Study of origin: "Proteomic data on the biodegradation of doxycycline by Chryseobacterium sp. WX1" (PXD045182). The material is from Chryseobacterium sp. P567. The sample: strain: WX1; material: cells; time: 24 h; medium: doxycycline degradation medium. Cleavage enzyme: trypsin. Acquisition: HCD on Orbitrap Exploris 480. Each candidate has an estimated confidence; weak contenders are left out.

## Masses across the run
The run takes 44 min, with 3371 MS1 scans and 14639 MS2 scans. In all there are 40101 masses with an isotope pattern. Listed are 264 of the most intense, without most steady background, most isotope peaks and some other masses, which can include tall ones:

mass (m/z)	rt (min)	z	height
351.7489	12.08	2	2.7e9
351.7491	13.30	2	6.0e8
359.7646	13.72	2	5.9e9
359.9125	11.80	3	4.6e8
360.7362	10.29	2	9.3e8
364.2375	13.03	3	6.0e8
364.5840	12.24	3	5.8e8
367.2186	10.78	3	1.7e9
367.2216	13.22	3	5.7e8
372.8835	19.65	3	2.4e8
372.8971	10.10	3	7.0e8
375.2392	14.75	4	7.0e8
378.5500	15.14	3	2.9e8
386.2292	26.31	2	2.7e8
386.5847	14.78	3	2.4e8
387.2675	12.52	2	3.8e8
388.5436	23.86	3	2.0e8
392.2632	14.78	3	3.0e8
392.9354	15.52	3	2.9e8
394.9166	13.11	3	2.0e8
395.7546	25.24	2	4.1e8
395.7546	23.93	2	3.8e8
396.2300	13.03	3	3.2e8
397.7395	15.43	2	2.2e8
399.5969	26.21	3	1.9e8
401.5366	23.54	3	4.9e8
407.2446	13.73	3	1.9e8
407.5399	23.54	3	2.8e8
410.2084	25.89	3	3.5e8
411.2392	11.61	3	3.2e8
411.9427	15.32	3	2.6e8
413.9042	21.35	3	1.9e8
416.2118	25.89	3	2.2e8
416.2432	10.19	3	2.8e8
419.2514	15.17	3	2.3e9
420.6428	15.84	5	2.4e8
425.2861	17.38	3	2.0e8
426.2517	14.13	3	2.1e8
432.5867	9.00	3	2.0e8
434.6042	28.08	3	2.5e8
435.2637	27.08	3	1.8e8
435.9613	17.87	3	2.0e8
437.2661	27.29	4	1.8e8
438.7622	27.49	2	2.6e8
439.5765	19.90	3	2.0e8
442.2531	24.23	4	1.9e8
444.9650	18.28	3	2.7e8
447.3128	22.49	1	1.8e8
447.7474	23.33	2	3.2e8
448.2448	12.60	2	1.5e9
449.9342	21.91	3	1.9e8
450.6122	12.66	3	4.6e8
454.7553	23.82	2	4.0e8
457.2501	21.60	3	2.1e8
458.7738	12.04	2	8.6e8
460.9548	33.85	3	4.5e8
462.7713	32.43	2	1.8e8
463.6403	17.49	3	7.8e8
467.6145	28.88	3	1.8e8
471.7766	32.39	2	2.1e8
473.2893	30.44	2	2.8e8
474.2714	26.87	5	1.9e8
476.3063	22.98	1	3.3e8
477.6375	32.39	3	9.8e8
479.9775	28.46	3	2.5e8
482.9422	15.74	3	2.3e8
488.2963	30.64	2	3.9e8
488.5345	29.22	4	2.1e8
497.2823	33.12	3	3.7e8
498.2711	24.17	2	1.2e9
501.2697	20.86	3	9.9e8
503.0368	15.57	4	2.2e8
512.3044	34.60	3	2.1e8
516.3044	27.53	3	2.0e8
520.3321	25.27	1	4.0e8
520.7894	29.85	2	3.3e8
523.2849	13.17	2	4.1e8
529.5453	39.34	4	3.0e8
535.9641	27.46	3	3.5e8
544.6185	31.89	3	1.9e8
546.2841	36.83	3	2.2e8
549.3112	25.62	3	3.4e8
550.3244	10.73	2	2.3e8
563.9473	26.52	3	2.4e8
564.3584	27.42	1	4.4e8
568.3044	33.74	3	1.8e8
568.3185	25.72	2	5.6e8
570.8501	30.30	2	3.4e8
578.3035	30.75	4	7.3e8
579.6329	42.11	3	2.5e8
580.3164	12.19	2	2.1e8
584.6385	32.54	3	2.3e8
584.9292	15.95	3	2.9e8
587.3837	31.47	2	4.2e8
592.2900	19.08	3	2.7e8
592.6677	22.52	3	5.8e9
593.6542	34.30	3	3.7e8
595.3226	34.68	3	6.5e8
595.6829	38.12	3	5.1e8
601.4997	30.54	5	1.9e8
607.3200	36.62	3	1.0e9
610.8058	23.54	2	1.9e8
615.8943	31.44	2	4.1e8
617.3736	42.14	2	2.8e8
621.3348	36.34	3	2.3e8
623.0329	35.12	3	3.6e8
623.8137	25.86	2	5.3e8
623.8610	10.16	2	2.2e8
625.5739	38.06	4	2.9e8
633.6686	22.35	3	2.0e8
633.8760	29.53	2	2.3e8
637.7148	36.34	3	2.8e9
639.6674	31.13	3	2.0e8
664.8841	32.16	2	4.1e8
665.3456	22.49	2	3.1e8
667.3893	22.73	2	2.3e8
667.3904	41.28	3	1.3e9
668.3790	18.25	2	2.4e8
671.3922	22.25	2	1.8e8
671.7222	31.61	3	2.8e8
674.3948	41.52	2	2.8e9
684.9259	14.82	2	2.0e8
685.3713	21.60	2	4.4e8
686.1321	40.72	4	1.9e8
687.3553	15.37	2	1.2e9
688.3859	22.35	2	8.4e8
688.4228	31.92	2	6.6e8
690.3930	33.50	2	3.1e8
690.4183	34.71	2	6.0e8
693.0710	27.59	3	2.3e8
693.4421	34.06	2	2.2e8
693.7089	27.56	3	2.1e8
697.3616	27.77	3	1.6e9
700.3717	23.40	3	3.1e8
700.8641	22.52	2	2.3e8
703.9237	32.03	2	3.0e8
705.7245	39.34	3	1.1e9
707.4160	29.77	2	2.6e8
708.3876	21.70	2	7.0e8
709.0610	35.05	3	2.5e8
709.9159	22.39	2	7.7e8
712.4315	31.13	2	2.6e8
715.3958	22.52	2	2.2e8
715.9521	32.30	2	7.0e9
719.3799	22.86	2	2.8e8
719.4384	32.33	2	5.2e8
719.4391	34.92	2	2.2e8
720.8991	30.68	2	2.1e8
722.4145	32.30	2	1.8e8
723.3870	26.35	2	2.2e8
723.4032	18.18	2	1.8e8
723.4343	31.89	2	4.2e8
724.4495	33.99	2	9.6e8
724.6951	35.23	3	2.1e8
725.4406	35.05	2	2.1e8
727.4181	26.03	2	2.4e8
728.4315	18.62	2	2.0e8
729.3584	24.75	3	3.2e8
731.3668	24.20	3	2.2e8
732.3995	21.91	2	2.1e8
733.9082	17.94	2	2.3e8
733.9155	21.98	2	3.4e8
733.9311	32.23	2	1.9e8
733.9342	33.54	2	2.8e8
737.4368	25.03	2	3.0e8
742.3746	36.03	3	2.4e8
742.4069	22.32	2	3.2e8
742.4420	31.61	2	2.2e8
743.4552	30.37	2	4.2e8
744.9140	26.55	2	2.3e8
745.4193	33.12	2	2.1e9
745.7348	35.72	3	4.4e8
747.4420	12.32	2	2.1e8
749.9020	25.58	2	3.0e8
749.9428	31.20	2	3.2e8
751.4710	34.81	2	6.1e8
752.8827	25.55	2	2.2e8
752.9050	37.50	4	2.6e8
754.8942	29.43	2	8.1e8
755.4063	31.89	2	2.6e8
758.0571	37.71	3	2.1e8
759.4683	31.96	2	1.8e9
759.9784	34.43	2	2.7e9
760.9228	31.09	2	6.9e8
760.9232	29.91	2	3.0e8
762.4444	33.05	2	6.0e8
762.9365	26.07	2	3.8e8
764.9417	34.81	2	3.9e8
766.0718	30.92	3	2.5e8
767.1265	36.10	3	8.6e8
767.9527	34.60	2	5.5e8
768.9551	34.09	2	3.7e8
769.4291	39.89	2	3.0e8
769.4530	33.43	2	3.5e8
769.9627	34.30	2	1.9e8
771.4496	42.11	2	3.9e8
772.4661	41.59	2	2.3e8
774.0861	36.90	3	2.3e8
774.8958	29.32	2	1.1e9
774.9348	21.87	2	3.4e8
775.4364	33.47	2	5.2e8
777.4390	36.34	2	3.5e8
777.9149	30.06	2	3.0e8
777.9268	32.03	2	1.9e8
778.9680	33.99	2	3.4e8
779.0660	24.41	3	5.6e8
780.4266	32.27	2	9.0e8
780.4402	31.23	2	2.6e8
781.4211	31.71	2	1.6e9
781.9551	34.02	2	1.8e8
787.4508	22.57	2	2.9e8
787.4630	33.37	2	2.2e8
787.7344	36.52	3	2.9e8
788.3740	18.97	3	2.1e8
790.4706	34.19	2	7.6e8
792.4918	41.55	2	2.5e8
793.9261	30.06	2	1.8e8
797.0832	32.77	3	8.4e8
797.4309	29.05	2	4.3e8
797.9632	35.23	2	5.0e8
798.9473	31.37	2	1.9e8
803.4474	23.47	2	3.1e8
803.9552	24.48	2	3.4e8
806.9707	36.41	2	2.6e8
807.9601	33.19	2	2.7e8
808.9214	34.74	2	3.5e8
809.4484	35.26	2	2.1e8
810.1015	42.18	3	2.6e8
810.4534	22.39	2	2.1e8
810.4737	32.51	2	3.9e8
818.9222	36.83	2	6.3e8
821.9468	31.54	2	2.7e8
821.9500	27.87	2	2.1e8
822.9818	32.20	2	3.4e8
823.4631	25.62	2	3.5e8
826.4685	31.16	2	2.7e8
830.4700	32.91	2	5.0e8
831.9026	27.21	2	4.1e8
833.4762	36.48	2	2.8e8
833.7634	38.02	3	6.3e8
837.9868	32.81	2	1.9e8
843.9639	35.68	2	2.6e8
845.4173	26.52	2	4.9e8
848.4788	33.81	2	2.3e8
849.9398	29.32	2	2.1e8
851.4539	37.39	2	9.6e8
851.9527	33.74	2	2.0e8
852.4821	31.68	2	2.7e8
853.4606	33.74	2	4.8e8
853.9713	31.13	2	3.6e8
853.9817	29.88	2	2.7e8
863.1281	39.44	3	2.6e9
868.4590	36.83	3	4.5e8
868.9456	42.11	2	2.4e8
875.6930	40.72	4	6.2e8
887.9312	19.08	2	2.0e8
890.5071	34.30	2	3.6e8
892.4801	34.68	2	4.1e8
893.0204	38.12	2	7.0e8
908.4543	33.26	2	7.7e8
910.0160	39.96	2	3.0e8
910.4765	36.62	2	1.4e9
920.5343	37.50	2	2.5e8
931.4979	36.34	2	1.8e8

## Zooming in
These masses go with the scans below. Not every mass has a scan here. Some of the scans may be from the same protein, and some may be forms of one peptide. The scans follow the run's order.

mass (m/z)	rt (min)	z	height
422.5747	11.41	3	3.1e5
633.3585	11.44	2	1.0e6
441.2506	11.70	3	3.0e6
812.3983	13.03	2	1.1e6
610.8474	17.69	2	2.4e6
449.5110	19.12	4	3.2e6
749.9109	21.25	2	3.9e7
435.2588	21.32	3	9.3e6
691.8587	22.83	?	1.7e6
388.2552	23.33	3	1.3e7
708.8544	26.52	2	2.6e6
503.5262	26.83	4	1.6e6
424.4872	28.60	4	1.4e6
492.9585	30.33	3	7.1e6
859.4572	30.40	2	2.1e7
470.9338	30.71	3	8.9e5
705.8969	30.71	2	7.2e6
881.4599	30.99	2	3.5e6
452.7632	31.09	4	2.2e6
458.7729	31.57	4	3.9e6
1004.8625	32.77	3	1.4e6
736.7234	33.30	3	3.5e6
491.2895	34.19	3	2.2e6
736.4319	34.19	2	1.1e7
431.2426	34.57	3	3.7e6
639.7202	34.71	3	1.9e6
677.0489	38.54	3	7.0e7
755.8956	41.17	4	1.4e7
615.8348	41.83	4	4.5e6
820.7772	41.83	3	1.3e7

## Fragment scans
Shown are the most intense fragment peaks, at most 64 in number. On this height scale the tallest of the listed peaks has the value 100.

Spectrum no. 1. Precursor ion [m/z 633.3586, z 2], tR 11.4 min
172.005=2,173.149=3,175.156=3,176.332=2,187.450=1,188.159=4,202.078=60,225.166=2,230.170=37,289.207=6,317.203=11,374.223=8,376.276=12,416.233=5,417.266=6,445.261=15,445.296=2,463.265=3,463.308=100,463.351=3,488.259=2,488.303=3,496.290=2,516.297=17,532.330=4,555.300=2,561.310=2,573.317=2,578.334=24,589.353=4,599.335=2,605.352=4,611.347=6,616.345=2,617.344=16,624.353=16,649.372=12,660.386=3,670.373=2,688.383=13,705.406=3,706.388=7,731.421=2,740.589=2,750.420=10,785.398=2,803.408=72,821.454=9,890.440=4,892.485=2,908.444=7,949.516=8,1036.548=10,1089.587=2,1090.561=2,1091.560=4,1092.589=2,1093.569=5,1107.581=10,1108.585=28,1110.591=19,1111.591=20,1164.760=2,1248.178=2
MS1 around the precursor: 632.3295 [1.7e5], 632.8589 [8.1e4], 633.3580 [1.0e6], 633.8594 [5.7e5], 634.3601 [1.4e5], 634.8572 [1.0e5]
Best match: [+229.1629]-SGAATAN[+0.9840]SK[+229.1629]
Match probability: 99%
Other contenders: none
What each peak is:
cleaved tag 230.170
a(1) 289.207
b(1) 317.203
b(2) 374.223
y(1) 376.276
a(3) 417.266
b(3) 445.261
y(2)-H2O 445.296
y(2) 463.308
a(4) 488.303
b(4) 516.297
y(3)-NH3 561.310
y(3) 578.334
a(5) 589.353
b(5)-H2O 599.335
b(5) 617.344
precursor-H2O^2 624.353
y(4) 649.372
a(6) 660.386
b(6)-H2O 670.373
b(6) 688.383
y(5) 750.420
b(7)-H2O 785.398
b(7) 803.408
y(6) 821.454
b(8) 890.440
y(7) 892.485
y(8) 949.516

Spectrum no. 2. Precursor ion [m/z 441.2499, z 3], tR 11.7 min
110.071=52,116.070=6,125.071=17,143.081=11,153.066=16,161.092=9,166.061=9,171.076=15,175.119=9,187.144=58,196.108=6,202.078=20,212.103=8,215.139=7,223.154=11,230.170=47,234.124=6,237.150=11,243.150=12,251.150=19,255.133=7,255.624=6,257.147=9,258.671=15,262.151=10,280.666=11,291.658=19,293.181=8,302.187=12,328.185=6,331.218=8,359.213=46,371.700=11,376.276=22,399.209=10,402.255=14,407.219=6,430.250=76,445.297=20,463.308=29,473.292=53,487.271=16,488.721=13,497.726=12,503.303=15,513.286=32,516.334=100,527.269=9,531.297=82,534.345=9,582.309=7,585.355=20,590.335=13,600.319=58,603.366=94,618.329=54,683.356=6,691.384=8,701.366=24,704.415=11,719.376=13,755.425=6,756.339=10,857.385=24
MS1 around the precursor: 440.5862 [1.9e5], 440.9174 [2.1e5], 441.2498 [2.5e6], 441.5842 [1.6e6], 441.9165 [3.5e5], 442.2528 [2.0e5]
Best match: no confident match

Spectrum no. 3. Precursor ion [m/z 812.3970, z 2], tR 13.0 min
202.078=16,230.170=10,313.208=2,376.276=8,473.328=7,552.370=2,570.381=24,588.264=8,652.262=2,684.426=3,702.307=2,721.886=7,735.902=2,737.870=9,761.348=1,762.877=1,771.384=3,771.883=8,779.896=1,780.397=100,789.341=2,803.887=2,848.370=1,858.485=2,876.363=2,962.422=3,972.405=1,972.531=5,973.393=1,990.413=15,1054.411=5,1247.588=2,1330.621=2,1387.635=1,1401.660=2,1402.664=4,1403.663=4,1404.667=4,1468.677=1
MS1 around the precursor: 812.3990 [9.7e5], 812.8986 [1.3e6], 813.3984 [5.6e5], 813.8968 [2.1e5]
Best match: [+229.1629]-M[+15.9949]C[+57.0215]DNSSNPPK[+229.1629]
Match probability: 99%
Other contenders: none
What each peak is:
cleaved tag 230.170
y(1) 376.276
y(2) 473.328
y(3)-H2O 552.370
y(3) 570.381
b(3)-CH4SO 588.264
b(3) 652.262
y(4) 684.426
b(4)-CH4SO 702.307
precursor-CH4SO^2 780.397
b(5)-CH4SO 789.341
precursor-NH3^2 803.887
y(6) 858.485
y(7) 972.531
b(7)-CH4SO 990.413
b(7) 1054.411
y(9) 1247.588

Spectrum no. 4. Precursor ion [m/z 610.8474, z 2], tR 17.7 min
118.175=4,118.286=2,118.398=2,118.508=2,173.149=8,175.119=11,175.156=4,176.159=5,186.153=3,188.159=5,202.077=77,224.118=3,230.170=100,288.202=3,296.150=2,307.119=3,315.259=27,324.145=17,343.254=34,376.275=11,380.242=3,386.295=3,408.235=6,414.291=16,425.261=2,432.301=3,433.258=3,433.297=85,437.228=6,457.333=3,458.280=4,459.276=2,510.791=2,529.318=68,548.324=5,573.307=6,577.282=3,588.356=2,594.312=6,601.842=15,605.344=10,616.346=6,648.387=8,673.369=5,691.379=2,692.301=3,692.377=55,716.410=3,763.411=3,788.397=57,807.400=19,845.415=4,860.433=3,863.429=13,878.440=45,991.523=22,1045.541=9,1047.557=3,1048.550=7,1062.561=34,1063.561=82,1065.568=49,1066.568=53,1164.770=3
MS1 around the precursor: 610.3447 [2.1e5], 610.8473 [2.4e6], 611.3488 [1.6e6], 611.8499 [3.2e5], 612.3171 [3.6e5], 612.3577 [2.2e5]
Best match: [+229.1629]-LADSGDGK[+229.1629]
Match probability: 99%
Other contenders: none
What each peak is:
cleaved tag 230.170
a(1) 315.259
b(1) 343.254
y(1) 376.275
a(2) 386.295
b(2) 414.291
y(2) 433.297
b(3) 529.318
y(3) 548.324
a(4) 588.356
precursor-H2O^2 601.842
y(4) 605.344
b(4) 616.346
b(5) 673.369
y(5) 692.377
b(6) 788.397
y(6) 807.400
b(7) 845.415
y(7)-H2O 860.433
y(7) 878.440

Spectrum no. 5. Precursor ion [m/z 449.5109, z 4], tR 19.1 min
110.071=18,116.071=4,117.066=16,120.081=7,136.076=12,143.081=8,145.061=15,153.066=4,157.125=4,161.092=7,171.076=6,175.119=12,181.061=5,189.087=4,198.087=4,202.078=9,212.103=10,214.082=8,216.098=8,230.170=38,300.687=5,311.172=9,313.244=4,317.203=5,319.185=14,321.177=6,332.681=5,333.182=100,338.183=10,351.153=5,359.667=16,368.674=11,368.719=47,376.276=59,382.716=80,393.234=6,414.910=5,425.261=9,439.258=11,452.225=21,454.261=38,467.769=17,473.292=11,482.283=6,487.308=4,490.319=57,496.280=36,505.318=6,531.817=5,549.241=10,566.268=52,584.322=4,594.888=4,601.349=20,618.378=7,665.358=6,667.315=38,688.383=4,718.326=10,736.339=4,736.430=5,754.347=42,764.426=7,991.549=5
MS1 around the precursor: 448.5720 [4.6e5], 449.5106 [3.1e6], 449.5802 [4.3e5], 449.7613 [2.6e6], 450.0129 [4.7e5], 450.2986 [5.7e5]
Best match: [+229.1629]-SHPNVIGGVSQNK[+229.1629]
Match probability: 99%
Other contenders: none
What each peak is:
imm. H 110.071
internal SQ-H2O 198.087
internal PN 212.103
internal SQ 216.098
cleaved tag 230.170
internal PNV 311.172
b(1) 317.203
b(4)^2 333.182
y(1) 376.276
b(5)^2 382.716
b(6)^2 439.258
b(2) 454.261
b(7)^2 467.769
y(2)-NH3 473.292
y(2) 490.319
b(8)^2 496.280
y(3)-NH3 601.349
y(3) 618.378
b(4) 665.358
y(4)-NH3 688.383
a(5) 736.430
b(5) 764.426
b(8) 991.549

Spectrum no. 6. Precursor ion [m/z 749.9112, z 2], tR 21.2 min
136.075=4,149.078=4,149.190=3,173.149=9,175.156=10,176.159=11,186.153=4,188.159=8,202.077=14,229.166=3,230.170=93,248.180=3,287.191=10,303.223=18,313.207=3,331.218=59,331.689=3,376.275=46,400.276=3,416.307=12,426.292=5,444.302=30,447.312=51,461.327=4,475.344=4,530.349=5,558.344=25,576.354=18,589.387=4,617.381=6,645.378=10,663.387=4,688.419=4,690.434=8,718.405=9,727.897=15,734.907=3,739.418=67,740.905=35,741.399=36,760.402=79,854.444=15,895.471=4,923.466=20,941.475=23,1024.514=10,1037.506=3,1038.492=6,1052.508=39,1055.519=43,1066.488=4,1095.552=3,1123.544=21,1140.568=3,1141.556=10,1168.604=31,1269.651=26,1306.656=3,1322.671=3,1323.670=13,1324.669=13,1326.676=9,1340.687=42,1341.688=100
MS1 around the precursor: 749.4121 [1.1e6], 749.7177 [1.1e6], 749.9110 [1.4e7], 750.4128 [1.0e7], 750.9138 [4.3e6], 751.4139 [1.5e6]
Best match: [+229.1629]-TINSDYEAK[+229.1629]
Match probability: 99%
Other contenders: none
What each peak is:
imm. Y 136.075
cleaved tag 230.170
a(1) 303.223
b(1) 331.218
y(1) 376.275
a(2) 416.307
b(2)-H2O 426.292
b(2) 444.302
y(2) 447.312
a(3) 530.349
b(3) 558.344
y(3) 576.354
a(4) 617.381
b(4) 645.378
y(4) 739.418
precursor-H2O^2 740.905
precursor-NH3^2 741.399
b(5) 760.402
y(5) 854.444
a(6) 895.471
b(6) 923.466
y(6) 941.475
a(7) 1024.514
y(7)-H2O 1037.506
y(7)-NH3 1038.492
b(7) 1052.508
y(7) 1055.519
a(8) 1095.552
b(8) 1123.544
y(8) 1168.604

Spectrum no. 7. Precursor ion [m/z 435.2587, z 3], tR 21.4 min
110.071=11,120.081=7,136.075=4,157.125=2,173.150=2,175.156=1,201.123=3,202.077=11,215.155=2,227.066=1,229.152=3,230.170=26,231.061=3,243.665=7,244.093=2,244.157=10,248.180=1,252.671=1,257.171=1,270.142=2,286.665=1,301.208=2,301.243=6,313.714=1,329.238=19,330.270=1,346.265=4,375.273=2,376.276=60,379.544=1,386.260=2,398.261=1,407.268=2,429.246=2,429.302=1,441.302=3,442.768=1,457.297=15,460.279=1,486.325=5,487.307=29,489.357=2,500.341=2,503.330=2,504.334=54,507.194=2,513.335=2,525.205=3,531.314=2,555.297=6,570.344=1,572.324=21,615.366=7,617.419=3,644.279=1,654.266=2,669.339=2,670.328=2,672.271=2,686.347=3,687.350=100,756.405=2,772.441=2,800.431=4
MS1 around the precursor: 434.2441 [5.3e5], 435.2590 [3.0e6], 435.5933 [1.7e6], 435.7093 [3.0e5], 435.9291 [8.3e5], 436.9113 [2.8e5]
Best match: [+229.1629]-VQDDIQK[+229.1629]
Match probability: 90%
Other contenders: none
What each peak is:
cleaved tag 230.170
internal DD 231.061
internal QD 244.093
y(2)-NH3^2 244.157
y(2)^2 252.671
a(1) 301.243
b(1) 329.238
y(1) 376.276
a(2) 429.302
b(2) 457.297
y(2)-H2O 486.325
y(2)-NH3 487.307
y(2) 504.334
b(3)-NH3 555.297
b(3) 572.324
y(3) 617.419
b(4)-H2O 669.339
b(4)-NH3 670.328
b(4) 687.350
a(5) 772.441
b(5) 800.431

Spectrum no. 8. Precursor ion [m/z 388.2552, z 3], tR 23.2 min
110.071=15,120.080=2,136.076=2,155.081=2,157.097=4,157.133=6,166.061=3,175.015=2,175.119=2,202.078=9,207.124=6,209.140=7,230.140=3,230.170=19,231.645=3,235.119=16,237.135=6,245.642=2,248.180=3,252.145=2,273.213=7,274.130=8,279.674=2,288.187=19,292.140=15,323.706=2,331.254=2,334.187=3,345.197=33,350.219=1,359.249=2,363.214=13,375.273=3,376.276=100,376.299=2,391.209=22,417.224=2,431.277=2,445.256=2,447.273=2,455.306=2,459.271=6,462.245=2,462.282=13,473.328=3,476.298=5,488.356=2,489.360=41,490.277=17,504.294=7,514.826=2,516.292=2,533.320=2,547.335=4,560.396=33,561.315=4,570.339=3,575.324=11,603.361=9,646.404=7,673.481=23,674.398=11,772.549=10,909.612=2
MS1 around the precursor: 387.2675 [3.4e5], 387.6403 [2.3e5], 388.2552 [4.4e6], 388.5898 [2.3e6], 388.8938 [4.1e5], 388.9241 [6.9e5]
Best match: VGPHVIALK[+229.1629]
Match probability: 99%
Other contenders: none
What each peak is:
imm. H 110.071
internal GP 155.081
b(2) 157.097
internal PH-CO 207.124
internal HV-CO 209.140
cleaved tag 230.170
internal PH 235.119
internal HV 237.135
b(5)^2 245.642
internal GPH 292.140
internal PHV 334.187
internal HVI 350.219
y(1)-NH3 359.249
a(4) 363.214
y(1) 376.276
b(4) 391.209
internal PHVI 447.273
y(6)^2 455.306
a(5) 462.282
y(2) 489.360
b(5) 490.277
y(3) 560.396
b(6) 603.361
a(7) 646.404
y(4) 673.481
b(7) 674.398
y(5) 772.549
y(6) 909.612

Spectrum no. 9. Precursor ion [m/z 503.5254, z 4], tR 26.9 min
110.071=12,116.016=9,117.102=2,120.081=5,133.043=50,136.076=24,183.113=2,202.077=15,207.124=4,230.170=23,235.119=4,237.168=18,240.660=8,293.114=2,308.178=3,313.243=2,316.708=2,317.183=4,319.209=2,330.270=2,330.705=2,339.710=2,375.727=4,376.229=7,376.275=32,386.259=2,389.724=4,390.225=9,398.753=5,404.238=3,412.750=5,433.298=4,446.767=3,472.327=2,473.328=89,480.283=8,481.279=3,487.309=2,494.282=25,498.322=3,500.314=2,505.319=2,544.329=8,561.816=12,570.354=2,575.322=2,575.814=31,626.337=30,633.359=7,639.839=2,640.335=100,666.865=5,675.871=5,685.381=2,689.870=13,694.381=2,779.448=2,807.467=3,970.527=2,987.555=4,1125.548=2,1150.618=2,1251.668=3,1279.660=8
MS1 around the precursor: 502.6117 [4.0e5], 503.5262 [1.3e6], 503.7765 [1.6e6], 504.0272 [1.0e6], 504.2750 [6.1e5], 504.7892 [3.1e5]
Best match: [+229.1629]-NRPNLYYEVC[+57.0215]PK[+229.1629]
Match probability: 99%
Other contenders: none
What each peak is:
imm. C(cam) 133.043
imm. Y 136.076
cleaved tag 230.170
y(2)^2 237.168
internal YE 293.114
y(3)^2 317.183
y(1) 376.275
b(5)-NH3^2 404.238
b(5)^2 412.750
y(2) 473.328
b(6)^2 494.282
b(2) 500.314
b(7)^2 575.814
y(3) 633.359
b(8)^2 640.335
b(9)^2 689.870
b(4)-NH3 694.381
b(5)-NH3 807.467
b(6)-NH3 970.527
b(6) 987.555
b(7) 1150.618
a(8) 1251.668
b(8) 1279.660

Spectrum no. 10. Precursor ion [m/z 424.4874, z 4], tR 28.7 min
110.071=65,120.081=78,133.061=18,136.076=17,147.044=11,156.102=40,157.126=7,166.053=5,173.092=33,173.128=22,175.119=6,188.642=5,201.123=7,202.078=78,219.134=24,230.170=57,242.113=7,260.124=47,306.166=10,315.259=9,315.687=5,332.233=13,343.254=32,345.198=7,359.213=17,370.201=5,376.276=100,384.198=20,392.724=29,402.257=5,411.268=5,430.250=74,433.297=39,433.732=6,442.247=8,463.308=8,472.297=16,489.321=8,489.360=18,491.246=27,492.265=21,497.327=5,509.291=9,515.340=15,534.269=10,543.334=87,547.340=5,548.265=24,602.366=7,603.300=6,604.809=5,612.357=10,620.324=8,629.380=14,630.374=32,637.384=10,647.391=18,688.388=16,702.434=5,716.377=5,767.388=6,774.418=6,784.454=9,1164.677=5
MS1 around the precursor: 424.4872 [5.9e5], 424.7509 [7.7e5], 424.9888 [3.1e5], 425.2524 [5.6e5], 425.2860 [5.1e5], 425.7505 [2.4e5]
Best match: [+229.1629]-LEQSSHFGFGK[+229.1629]
Match probability: 85%
Other contenders: none
What each peak is:
imm. H 110.071
imm. F 120.081
y(1)^2 188.642
cleaved tag 230.170
a(1) 315.259
b(1) 343.254
y(1) 376.276
y(2) 433.297
b(2) 472.297
y(4) 637.384
b(5) 774.418
y(5) 784.454

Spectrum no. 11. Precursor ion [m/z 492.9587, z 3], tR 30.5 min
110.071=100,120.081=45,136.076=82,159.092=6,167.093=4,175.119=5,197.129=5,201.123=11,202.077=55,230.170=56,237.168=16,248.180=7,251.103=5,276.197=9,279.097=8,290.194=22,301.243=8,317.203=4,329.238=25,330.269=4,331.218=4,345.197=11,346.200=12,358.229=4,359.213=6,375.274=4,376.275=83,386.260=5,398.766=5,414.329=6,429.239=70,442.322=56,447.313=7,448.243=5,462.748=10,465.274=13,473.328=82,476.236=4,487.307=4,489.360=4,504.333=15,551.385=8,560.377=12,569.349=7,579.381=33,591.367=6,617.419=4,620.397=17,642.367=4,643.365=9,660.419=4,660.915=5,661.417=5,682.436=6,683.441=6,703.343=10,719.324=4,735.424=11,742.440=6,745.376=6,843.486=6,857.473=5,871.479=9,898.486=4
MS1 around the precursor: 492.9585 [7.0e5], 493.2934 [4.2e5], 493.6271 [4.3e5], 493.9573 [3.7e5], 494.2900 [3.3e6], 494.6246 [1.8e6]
Best match: [+229.1629]-VIHYDFPK[+229.1629]
Match probability: 99%
Other contenders: none
What each peak is:
imm. H 110.071
imm. F 120.081
imm. Y 136.076
cleaved tag 230.170
y(2)^2 237.168
internal YD-CO 251.103
internal YD 279.097
b(3)^2 290.194
a(1) 301.243
b(1) 329.238
y(4)-H2O^2 359.213
y(1) 376.275
a(2) 414.329
b(5)^2 429.239
b(2) 442.322
y(2) 473.328
a(3) 551.385
b(3) 579.381
y(3) 620.397
y(4) 735.424
b(4) 742.440
b(5) 857.473
y(5) 898.486

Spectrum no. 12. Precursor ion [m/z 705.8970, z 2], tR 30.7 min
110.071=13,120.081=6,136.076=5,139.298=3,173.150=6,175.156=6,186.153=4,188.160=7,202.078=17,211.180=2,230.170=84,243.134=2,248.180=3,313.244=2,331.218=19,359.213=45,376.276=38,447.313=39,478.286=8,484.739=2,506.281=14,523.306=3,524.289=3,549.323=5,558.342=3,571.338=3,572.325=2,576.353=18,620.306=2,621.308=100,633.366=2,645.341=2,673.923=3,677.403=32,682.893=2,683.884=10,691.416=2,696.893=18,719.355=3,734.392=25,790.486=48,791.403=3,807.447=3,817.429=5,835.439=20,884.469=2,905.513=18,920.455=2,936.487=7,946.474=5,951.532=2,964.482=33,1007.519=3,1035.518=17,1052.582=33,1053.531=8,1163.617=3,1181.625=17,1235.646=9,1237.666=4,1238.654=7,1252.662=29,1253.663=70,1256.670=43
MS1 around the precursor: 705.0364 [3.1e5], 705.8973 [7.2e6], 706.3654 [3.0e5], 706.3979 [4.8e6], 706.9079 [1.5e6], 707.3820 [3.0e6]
Best match: [+229.1629]-EFDLTQ[+0.9840]AK[+229.1629]
Match probability: 99%
Other contenders: none
What each peak is:
imm. F 120.081
cleaved tag 230.170
a(1) 331.218
b(1) 359.213
y(1) 376.276
y(2) 447.313
a(2) 478.286
b(2) 506.281
y(3)-H2O 558.342
y(3) 576.353
b(3) 621.308
y(4) 677.403
precursor-H2O^2 696.893
b(4) 734.392
y(5) 790.486
a(5) 807.447
b(5)-H2O 817.429
b(5) 835.439
y(6) 905.513
a(6) 936.487
b(6)-H2O 946.474
b(6) 964.482
a(7) 1007.519
b(7) 1035.518
y(7) 1052.582

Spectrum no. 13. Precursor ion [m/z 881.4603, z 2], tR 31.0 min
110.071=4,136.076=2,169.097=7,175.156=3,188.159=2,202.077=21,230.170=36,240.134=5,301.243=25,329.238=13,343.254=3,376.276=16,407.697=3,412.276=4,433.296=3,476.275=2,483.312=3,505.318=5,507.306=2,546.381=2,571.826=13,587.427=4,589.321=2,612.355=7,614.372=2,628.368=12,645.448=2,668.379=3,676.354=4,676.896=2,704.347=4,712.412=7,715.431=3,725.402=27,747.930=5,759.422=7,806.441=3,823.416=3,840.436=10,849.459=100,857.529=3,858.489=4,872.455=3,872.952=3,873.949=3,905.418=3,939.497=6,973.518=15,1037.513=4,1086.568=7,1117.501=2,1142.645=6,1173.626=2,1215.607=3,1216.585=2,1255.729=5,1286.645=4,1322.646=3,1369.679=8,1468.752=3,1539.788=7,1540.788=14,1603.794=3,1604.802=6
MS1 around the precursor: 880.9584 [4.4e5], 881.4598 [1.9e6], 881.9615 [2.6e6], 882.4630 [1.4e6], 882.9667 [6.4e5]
Best match: [+229.1629]-VM[+15.9949]AEFVDGYEK[+229.1629]
Match probability: 99%
Other contenders: none
What each peak is:
imm. Y 136.076
cleaved tag 230.170
a(1) 301.243
b(1) 329.238
y(1) 376.276
b(2)-CH4SO 412.276
b(2) 476.275
b(3)-CH4SO 483.312
y(2) 505.318
b(4)-CH4SO 612.355
y(3) 668.379
b(4) 676.354
y(4) 725.402
b(5)-CH4SO 759.422
b(5) 823.416
y(5) 840.436
precursor-CH4SO^2 849.459
b(6)-CH4SO 858.489
precursor-H2O^2 872.455
precursor-NH3^2 872.952
y(6) 939.497
b(7)-CH4SO 973.518
b(7) 1037.513
y(7) 1086.568
y(8) 1215.607
y(9) 1286.645
b(10)-CH4SO 1322.646
y(10)-CH4SO 1369.679

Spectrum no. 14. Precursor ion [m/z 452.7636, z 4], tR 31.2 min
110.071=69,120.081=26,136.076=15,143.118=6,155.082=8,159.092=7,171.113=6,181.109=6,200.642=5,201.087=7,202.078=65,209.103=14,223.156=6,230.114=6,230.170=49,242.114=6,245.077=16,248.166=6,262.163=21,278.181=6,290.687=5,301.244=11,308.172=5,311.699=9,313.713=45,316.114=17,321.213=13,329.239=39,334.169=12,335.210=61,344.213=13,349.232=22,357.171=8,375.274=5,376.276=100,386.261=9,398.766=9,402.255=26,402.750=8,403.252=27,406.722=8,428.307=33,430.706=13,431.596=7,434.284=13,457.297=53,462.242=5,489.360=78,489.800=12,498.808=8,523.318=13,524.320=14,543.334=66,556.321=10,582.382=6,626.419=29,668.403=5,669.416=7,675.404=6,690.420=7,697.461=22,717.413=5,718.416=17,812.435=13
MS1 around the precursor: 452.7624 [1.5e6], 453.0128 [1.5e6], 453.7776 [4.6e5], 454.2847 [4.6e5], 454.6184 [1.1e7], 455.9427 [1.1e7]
Best match: [+229.1629]-VVDT[-18.0106]ADEAVAHIK[+229.1629]
Match probability: 80%
Other contenders: [+229.1629]-VVDTAD[-18.0106]EAVAHIK[+229.1629] - 5%
Same sequence; the site is what is uncertain.
What each peak is, taking the likeliest candidate:
imm. H 110.071
internal AV-CO 143.118
internal T[-18.0106]A 155.082
internal AV 171.113
internal AH-CO 181.109
internal EA 201.087
internal AH 209.103
cleaved tag 230.170
internal DE 245.077
a(1) 301.244
internal VAH 308.172
y(3)^2 313.713
internal ADE 316.114
b(1) 329.239
y(4)^2 349.232
y(1) 376.276
y(5)^2 398.766
b(2) 428.307
y(6)^2 434.284
y(2) 489.360
y(7)-H2O^2 489.800
y(7)^2 498.808
b(3) 543.334
y(8)^2 556.321
y(3) 626.419
y(4) 697.461
b(6) 812.435

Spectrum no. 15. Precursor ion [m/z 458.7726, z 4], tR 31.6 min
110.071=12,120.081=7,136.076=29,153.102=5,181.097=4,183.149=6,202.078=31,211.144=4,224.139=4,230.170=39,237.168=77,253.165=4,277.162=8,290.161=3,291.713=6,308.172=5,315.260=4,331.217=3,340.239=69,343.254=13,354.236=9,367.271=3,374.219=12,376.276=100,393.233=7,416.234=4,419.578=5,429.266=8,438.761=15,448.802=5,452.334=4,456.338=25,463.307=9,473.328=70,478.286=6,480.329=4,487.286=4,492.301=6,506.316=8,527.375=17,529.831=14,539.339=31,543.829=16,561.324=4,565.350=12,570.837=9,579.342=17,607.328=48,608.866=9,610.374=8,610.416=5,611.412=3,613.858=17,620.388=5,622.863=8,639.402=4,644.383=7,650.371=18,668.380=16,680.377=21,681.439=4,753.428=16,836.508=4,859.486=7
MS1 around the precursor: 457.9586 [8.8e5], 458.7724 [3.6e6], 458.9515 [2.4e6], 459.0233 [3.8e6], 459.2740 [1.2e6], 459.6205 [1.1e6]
Best match: [+229.1629]-YVDLRPLASDPK[+229.1629]
Match probability: 99%
Other contenders: none
What each peak is:
imm. Y 136.076
internal PL-CO 183.149
internal PL 211.144
cleaved tag 230.170
y(2)^2 237.168
y(1) 376.276
b(1) 393.233
b(5)^2 438.761
y(2) 473.328
b(6)-H2O^2 478.286
internal LRPL 480.329
b(6)^2 487.286
b(2) 492.301
b(7)^2 543.829
b(8)-NH3^2 570.837
b(8)^2 579.342
b(3) 607.328
b(9)-H2O^2 613.858
b(9)^2 622.863
b(10)^2 680.377
b(5)-NH3 859.486

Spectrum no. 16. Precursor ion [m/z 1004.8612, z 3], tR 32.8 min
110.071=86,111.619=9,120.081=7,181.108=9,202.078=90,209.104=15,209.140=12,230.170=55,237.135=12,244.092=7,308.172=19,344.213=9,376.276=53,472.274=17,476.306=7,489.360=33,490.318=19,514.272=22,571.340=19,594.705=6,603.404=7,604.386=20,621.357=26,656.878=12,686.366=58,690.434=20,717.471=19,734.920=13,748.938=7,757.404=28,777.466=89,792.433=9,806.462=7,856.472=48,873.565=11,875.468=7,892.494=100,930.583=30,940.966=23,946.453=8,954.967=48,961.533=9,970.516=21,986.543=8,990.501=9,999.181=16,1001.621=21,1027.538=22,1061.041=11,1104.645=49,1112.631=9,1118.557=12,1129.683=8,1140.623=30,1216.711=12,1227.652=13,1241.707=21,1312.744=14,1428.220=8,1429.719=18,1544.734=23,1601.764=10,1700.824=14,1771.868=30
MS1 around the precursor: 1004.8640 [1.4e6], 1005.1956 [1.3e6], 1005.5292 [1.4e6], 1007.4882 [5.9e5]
Best match: [+229.1629]-NQVDAVNGLSSDDGVAHVLN[+0.9840]SSLNK[+229.1629]
Match probability: 99%
Other contenders: none
What each peak is:
imm. H 110.071
internal AH-CO 181.108
internal AH 209.104
internal HV-CO 209.140
cleaved tag 230.170
internal HV 237.135
internal VAH 308.172
b(1) 344.213
y(1) 376.276
b(2) 472.274
y(2) 490.318
b(3) 571.340
y(3) 603.404
y(9)^2 621.357
y(10)^2 656.878
b(4) 686.366
y(4) 690.434
y(12)^2 734.920
b(5) 757.404
y(5) 777.466
y(13)^2 792.433
b(6) 856.472
y(6)-NH3 875.468
y(6) 892.494
b(17)-NH3^2 946.453
b(17)^2 954.967
b(7) 970.516
precursor-NH3^3 999.181
b(8) 1027.538
b(19)^2 1061.041
y(8) 1104.645
a(9) 1112.631
b(20)^2 1118.557
b(9) 1140.623
b(10) 1227.652
y(9) 1241.707
y(10) 1312.744
b(12) 1429.719
b(13) 1544.734
b(14) 1601.764
b(15) 1700.824
b(16) 1771.868

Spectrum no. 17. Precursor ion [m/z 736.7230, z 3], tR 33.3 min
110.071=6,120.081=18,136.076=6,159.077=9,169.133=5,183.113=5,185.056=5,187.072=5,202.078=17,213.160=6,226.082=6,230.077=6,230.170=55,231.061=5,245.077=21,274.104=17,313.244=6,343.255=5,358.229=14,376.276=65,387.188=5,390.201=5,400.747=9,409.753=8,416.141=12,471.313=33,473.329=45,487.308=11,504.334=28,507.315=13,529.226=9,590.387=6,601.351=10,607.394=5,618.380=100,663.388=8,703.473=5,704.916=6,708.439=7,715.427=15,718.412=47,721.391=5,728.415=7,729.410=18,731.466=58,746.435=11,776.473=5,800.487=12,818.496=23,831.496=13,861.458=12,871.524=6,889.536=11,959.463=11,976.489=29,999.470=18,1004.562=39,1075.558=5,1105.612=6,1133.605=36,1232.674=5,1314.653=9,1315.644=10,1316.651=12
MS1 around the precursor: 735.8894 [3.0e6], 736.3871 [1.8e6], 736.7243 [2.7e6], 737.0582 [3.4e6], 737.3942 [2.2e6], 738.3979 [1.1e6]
Best match: [+229.1629]-QLFISADEVDDQNQK[+229.1629]
Match probability: 99%
Other contenders: none
What each peak is:
imm. F 120.081
internal SA 159.077
internal AD 187.072
cleaved tag 230.170
internal DD 231.061
internal DE 245.077
internal SAD 274.104
b(1) 358.229
y(1) 376.276
internal ISAD 387.188
b(2) 471.313
y(2)-NH3 487.308
y(2) 504.334
a(3) 590.387
b(3)-NH3 601.351
b(3) 618.380
a(4) 703.473
y(4)-NH3 729.410
b(4) 731.466
y(4) 746.435
b(5)-H2O 800.487
b(5) 818.496
y(5) 861.458
b(6)-H2O 871.524
b(6) 889.536
y(6)-NH3 959.463
y(6) 976.489
b(7) 1004.562
y(7) 1075.558
a(8) 1105.612
b(8) 1133.605
b(9) 1232.674

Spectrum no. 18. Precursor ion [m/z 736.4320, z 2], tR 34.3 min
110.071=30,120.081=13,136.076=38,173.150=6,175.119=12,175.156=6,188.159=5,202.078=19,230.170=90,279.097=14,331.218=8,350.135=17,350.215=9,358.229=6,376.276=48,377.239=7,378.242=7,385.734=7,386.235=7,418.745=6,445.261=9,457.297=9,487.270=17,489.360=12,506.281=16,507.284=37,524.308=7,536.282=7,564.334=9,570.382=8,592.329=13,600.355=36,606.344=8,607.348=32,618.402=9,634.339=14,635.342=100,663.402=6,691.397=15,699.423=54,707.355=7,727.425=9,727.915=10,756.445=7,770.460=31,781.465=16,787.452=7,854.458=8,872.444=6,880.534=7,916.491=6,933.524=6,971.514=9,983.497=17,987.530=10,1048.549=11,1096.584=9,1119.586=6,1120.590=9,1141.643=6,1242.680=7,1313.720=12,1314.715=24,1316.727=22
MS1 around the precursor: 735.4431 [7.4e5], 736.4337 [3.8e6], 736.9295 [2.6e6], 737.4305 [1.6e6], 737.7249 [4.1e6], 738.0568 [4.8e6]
Best match: [+229.1629]-TNFVYEIK[+229.1629]
Match probability: 99%
Other contenders: none
What each peak is:
imm. F 120.081
imm. Y 136.076
cleaved tag 230.170
b(1) 331.218
y(1) 376.276
b(2) 445.261
y(2) 489.360
a(3) 564.334
b(3) 592.329
y(3) 618.402
a(4) 663.402
b(4) 691.397
precursor-H2O^2 727.425
precursor-NH3^2 727.915
y(4) 781.465
b(5) 854.458
y(5) 880.534
b(6) 983.497
b(7) 1096.584
y(7) 1141.643

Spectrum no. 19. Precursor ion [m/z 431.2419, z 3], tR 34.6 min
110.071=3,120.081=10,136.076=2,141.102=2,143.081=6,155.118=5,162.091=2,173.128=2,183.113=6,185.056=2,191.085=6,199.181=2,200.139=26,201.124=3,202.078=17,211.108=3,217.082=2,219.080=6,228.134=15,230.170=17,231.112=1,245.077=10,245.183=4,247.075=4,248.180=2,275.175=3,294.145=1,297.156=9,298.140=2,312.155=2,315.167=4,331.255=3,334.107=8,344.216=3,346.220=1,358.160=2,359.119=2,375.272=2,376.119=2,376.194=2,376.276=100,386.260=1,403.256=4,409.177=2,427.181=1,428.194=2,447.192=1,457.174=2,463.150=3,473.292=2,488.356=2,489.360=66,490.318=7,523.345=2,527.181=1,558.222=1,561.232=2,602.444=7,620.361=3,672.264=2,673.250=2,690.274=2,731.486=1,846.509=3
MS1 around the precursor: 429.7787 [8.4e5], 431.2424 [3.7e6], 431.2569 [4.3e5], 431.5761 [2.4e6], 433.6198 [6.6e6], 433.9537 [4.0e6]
Best match: NLSMDELLK[+229.1629]
Match probability: 99%
Other contenders: none
What each peak is:
internal LS-CO 173.128
internal LS-H2O 183.113
internal SM-CO 191.085
a(2) 200.139
internal LS 201.124
b(2)-NH3 211.108
internal DE-CO 217.082
internal SM 219.080
b(2) 228.134
cleaved tag 230.170
internal DE 245.077
y(2)^2 245.183
internal MD 247.075
b(3)-H2O 297.156
b(3)-NH3 298.140
b(3) 315.167
internal SMD 334.107
internal DEL 358.160
internal MDE 376.119
y(1) 376.276
b(4)-H2O 428.194
internal LSMD 447.192
internal SMDE 463.150
y(2) 489.360
b(5) 561.232
y(3) 602.444
b(6)-H2O 672.264
b(6)-NH3 673.250
b(6) 690.274
y(4) 731.486
y(5) 846.509

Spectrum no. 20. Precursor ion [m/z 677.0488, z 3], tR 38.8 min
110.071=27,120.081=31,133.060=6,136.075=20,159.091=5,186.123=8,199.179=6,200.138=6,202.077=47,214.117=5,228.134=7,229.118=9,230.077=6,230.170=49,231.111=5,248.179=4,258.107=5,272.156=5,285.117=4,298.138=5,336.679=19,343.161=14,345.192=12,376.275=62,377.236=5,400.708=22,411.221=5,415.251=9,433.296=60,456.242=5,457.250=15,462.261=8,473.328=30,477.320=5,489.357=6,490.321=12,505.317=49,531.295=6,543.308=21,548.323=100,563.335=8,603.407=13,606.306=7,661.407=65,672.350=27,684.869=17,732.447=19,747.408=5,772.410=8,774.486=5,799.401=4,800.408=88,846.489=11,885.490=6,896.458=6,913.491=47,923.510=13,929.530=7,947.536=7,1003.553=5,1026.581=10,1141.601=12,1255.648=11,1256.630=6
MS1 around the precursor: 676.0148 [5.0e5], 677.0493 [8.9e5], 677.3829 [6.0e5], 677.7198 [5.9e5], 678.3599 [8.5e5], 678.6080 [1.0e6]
Best match: [+229.1629]-GQQEQIIDNLLN[+0.9840]GK[+229.1629]
Match probability: 99%
Other contenders: none
What each peak is:
internal NL-CO 200.138
internal NL 228.134
internal ID 229.118
internal DN 230.077
cleaved tag 230.170
internal QE 258.107
internal IDN 343.161
y(1) 376.275
b(2) 415.251
y(2) 433.296
internal IIDN 456.242
y(3)-NH3 531.295
b(3) 543.308
y(3) 548.323
y(4) 661.407
b(4) 672.350
a(5) 772.410
y(5) 774.486
b(5) 800.408
b(6)-NH3 896.458
b(6) 913.491
y(7) 1003.553
b(7) 1026.581
b(8) 1141.601
b(9) 1255.648

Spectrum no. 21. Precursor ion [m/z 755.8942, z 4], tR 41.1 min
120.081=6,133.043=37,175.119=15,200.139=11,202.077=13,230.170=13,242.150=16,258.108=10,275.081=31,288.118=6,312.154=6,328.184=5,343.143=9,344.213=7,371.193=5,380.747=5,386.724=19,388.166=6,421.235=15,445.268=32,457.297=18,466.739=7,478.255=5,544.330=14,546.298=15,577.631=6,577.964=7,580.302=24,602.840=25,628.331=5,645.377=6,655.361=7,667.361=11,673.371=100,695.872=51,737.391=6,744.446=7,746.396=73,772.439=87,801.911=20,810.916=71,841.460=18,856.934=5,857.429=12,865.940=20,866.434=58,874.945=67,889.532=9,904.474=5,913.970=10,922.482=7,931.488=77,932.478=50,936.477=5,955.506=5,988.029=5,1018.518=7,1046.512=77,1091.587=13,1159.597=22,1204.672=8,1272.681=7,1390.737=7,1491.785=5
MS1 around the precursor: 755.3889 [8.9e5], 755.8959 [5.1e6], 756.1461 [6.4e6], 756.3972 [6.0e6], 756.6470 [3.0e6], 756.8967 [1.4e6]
Best match: [+229.1629]-NISEVC[+57.0215]NILQETGELSDEEVK[+229.1629]R
Match probability: 99%
Other contenders: none
What each peak is:
imm. C(cam) 133.043
y(1) 175.119
cleaved tag 230.170
internal LQ 242.150
internal QE 258.108
internal C[+57.0215]N 275.081
internal ETG 288.118
b(1) 344.213
internal LQE 371.193
y(4)^2 380.747
internal C[+57.0215]NI 388.166
y(5)^2 445.268
b(2) 457.297
b(3) 544.330
y(7)^2 546.298
y(8)^2 602.840
a(4) 645.377
b(4)-H2O 655.361
y(9)^2 667.361
b(4) 673.371
y(10)^2 695.872
y(11)-H2O^2 737.391
a(5) 744.446
y(11)^2 746.396
b(5) 772.439
y(12)-H2O^2 801.911
y(12)^2 810.916
y(13)-H2O^2 865.940
y(13)-NH3^2 866.434
y(13)^2 874.945
y(5) 889.532
a(6) 904.474
y(14)-H2O^2 922.482
y(14)^2 931.488
b(6) 932.478
y(15)^2 988.029
a(7) 1018.518
b(7) 1046.512
y(7) 1091.587
b(8) 1159.597
y(8) 1204.672
b(9) 1272.681
y(10) 1390.737
y(11) 1491.785

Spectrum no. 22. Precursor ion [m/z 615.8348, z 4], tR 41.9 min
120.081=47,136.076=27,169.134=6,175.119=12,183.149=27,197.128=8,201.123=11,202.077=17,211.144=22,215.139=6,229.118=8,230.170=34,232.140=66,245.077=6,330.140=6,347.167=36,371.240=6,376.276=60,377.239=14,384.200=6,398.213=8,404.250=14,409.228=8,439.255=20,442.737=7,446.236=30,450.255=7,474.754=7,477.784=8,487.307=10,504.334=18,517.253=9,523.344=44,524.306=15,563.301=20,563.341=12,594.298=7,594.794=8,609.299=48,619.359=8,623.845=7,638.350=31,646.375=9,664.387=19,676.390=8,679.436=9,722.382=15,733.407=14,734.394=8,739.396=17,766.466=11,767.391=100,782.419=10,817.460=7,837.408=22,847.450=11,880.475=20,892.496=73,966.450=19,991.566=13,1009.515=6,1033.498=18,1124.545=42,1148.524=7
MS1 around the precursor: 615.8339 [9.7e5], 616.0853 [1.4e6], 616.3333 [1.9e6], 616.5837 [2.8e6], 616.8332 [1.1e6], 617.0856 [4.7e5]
Best match: [+229.1629]-FADIGNTQELQFTSGVFK[+229.1629]
Match probability: 99%
Other contenders: none
What each peak is:
imm. F 120.081
cleaved tag 230.170
y(1) 376.276
b(1) 377.239
y(2) 523.344
b(3) 563.301
y(9)-H2O^2 619.359
b(4) 676.390
y(4) 679.436
b(5) 733.407
y(5) 766.466
b(6) 847.450

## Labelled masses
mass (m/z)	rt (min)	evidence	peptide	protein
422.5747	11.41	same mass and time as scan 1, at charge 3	[+229.1629]-SGAATAN[+0.9840]SK[+229.1629]	Ferric siderophore ABC transporter substrate-binding protein (A0A411DS07)
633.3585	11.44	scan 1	[+229.1629]-SGAATAN[+0.9840]SK[+229.1629]	Ferric siderophore ABC transporter substrate-binding protein (A0A411DS07)
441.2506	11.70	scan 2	unlabelled	-
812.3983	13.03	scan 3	[+229.1629]-M[+15.9949]C[+57.0215]DNSSNPPK[+229.1629]	recQ
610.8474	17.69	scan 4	[+229.1629]-LADSGDGK[+229.1629]	pyrE
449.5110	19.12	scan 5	[+229.1629]-SHPNVIGGVSQNK[+229.1629]	pyrE
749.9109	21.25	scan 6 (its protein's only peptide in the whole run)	[+229.1629]-TINSDYEAK[+229.1629]	GH3 auxin-responsive promoter family protein (A0A411DS96) (rests on one peptide)
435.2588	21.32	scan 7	[+229.1629]-VQDDIQK[+229.1629]	recQ
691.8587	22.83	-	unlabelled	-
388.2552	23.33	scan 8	VGPHVIALK[+229.1629]	a variant or close relative of pyrE
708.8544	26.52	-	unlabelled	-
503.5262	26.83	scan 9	[+229.1629]-NRPNLYYEVC[+57.0215]PK[+229.1629]	recQ
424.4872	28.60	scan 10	[+229.1629]-LEQSSHFGFGK[+229.1629]	recQ
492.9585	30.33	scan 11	[+229.1629]-VIHYDFPK[+229.1629]	recQ
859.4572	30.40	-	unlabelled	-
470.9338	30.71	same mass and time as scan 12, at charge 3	[+229.1629]-EFDLTQ[+0.9840]AK[+229.1629]	recQ
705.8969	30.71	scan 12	[+229.1629]-EFDLTQ[+0.9840]AK[+229.1629]	recQ
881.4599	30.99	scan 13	[+229.1629]-VM[+15.9949]AEFVDGYEK[+229.1629]	Cytokinin riboside 5'-monophosphate phosphoribohydrolase (A0A0N0IWQ6)
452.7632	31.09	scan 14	[+229.1629]-VVDT[-18.0106]ADEAVAHIK[+229.1629] (site uncertain)	Cytokinin riboside 5'-monophosphate phosphoribohydrolase (A0A0N0IWQ6)
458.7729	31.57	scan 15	[+229.1629]-YVDLRPLASDPK[+229.1629]	pyrE
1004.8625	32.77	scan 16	[+229.1629]-NQVDAVNGLSSDDGVAHVLN[+0.9840]SSLNK[+229.1629]	recQ
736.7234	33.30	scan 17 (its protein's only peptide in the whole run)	[+229.1629]-QLFISADEVDDQNQK[+229.1629]	a variant or close relative of DNA polymerase III subunit delta (A0A5R9PJ83) (rests on one peptide)
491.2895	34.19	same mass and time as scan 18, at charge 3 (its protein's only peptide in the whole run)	[+229.1629]-TNFVYEIK[+229.1629]	N-acetyltransferase (A0AAD0YQC6) (rests on one peptide)
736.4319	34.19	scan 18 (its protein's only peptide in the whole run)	[+229.1629]-TNFVYEIK[+229.1629]	N-acetyltransferase (A0AAD0YQC6) (rests on one peptide)
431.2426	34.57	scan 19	NLSMDELLK[+229.1629]	recQ
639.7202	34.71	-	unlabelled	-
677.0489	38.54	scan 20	[+229.1629]-GQQEQIIDNLLN[+0.9840]GK[+229.1629]	recQ
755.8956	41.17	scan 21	[+229.1629]-NISEVC[+57.0215]NILQETGELSDEEVK[+229.1629]R	pyrE
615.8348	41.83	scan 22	[+229.1629]-FADIGNTQELQFTSGVFK[+229.1629]	pyrE
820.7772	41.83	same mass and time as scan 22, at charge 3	[+229.1629]-FADIGNTQELQFTSGVFK[+229.1629]	pyrE

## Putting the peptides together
- Scans 3, 7, 9, 10, 11, 12, 16, 19 and 20: 9 peptides of DNA helicase RecQ (recQ, A0A411DQB4, Chryseobacterium indologenes). These scans cover residues 23-36, 75-99, 186-192, 207-218, 306-313, 400-409, 453-463, 518-525 and 655-663 of its 734 residues.
- Scans 4, 5, 8, 15, 21 and 22: 6 peptides of Orotate phosphoribosyltransferase (pyrE, A0A411DKJ6, Chryseobacterium indologenes) or of its close relatives.
- Scans 13 and 14: 2 peptides of Cytokinin riboside 5'-monophosphate phosphoribohydrolase (AOB46_08045, A0A0N0IWQ6, Chryseobacterium indologenes). These scans cover residues 46-56 and 226-238 of its 250 residues.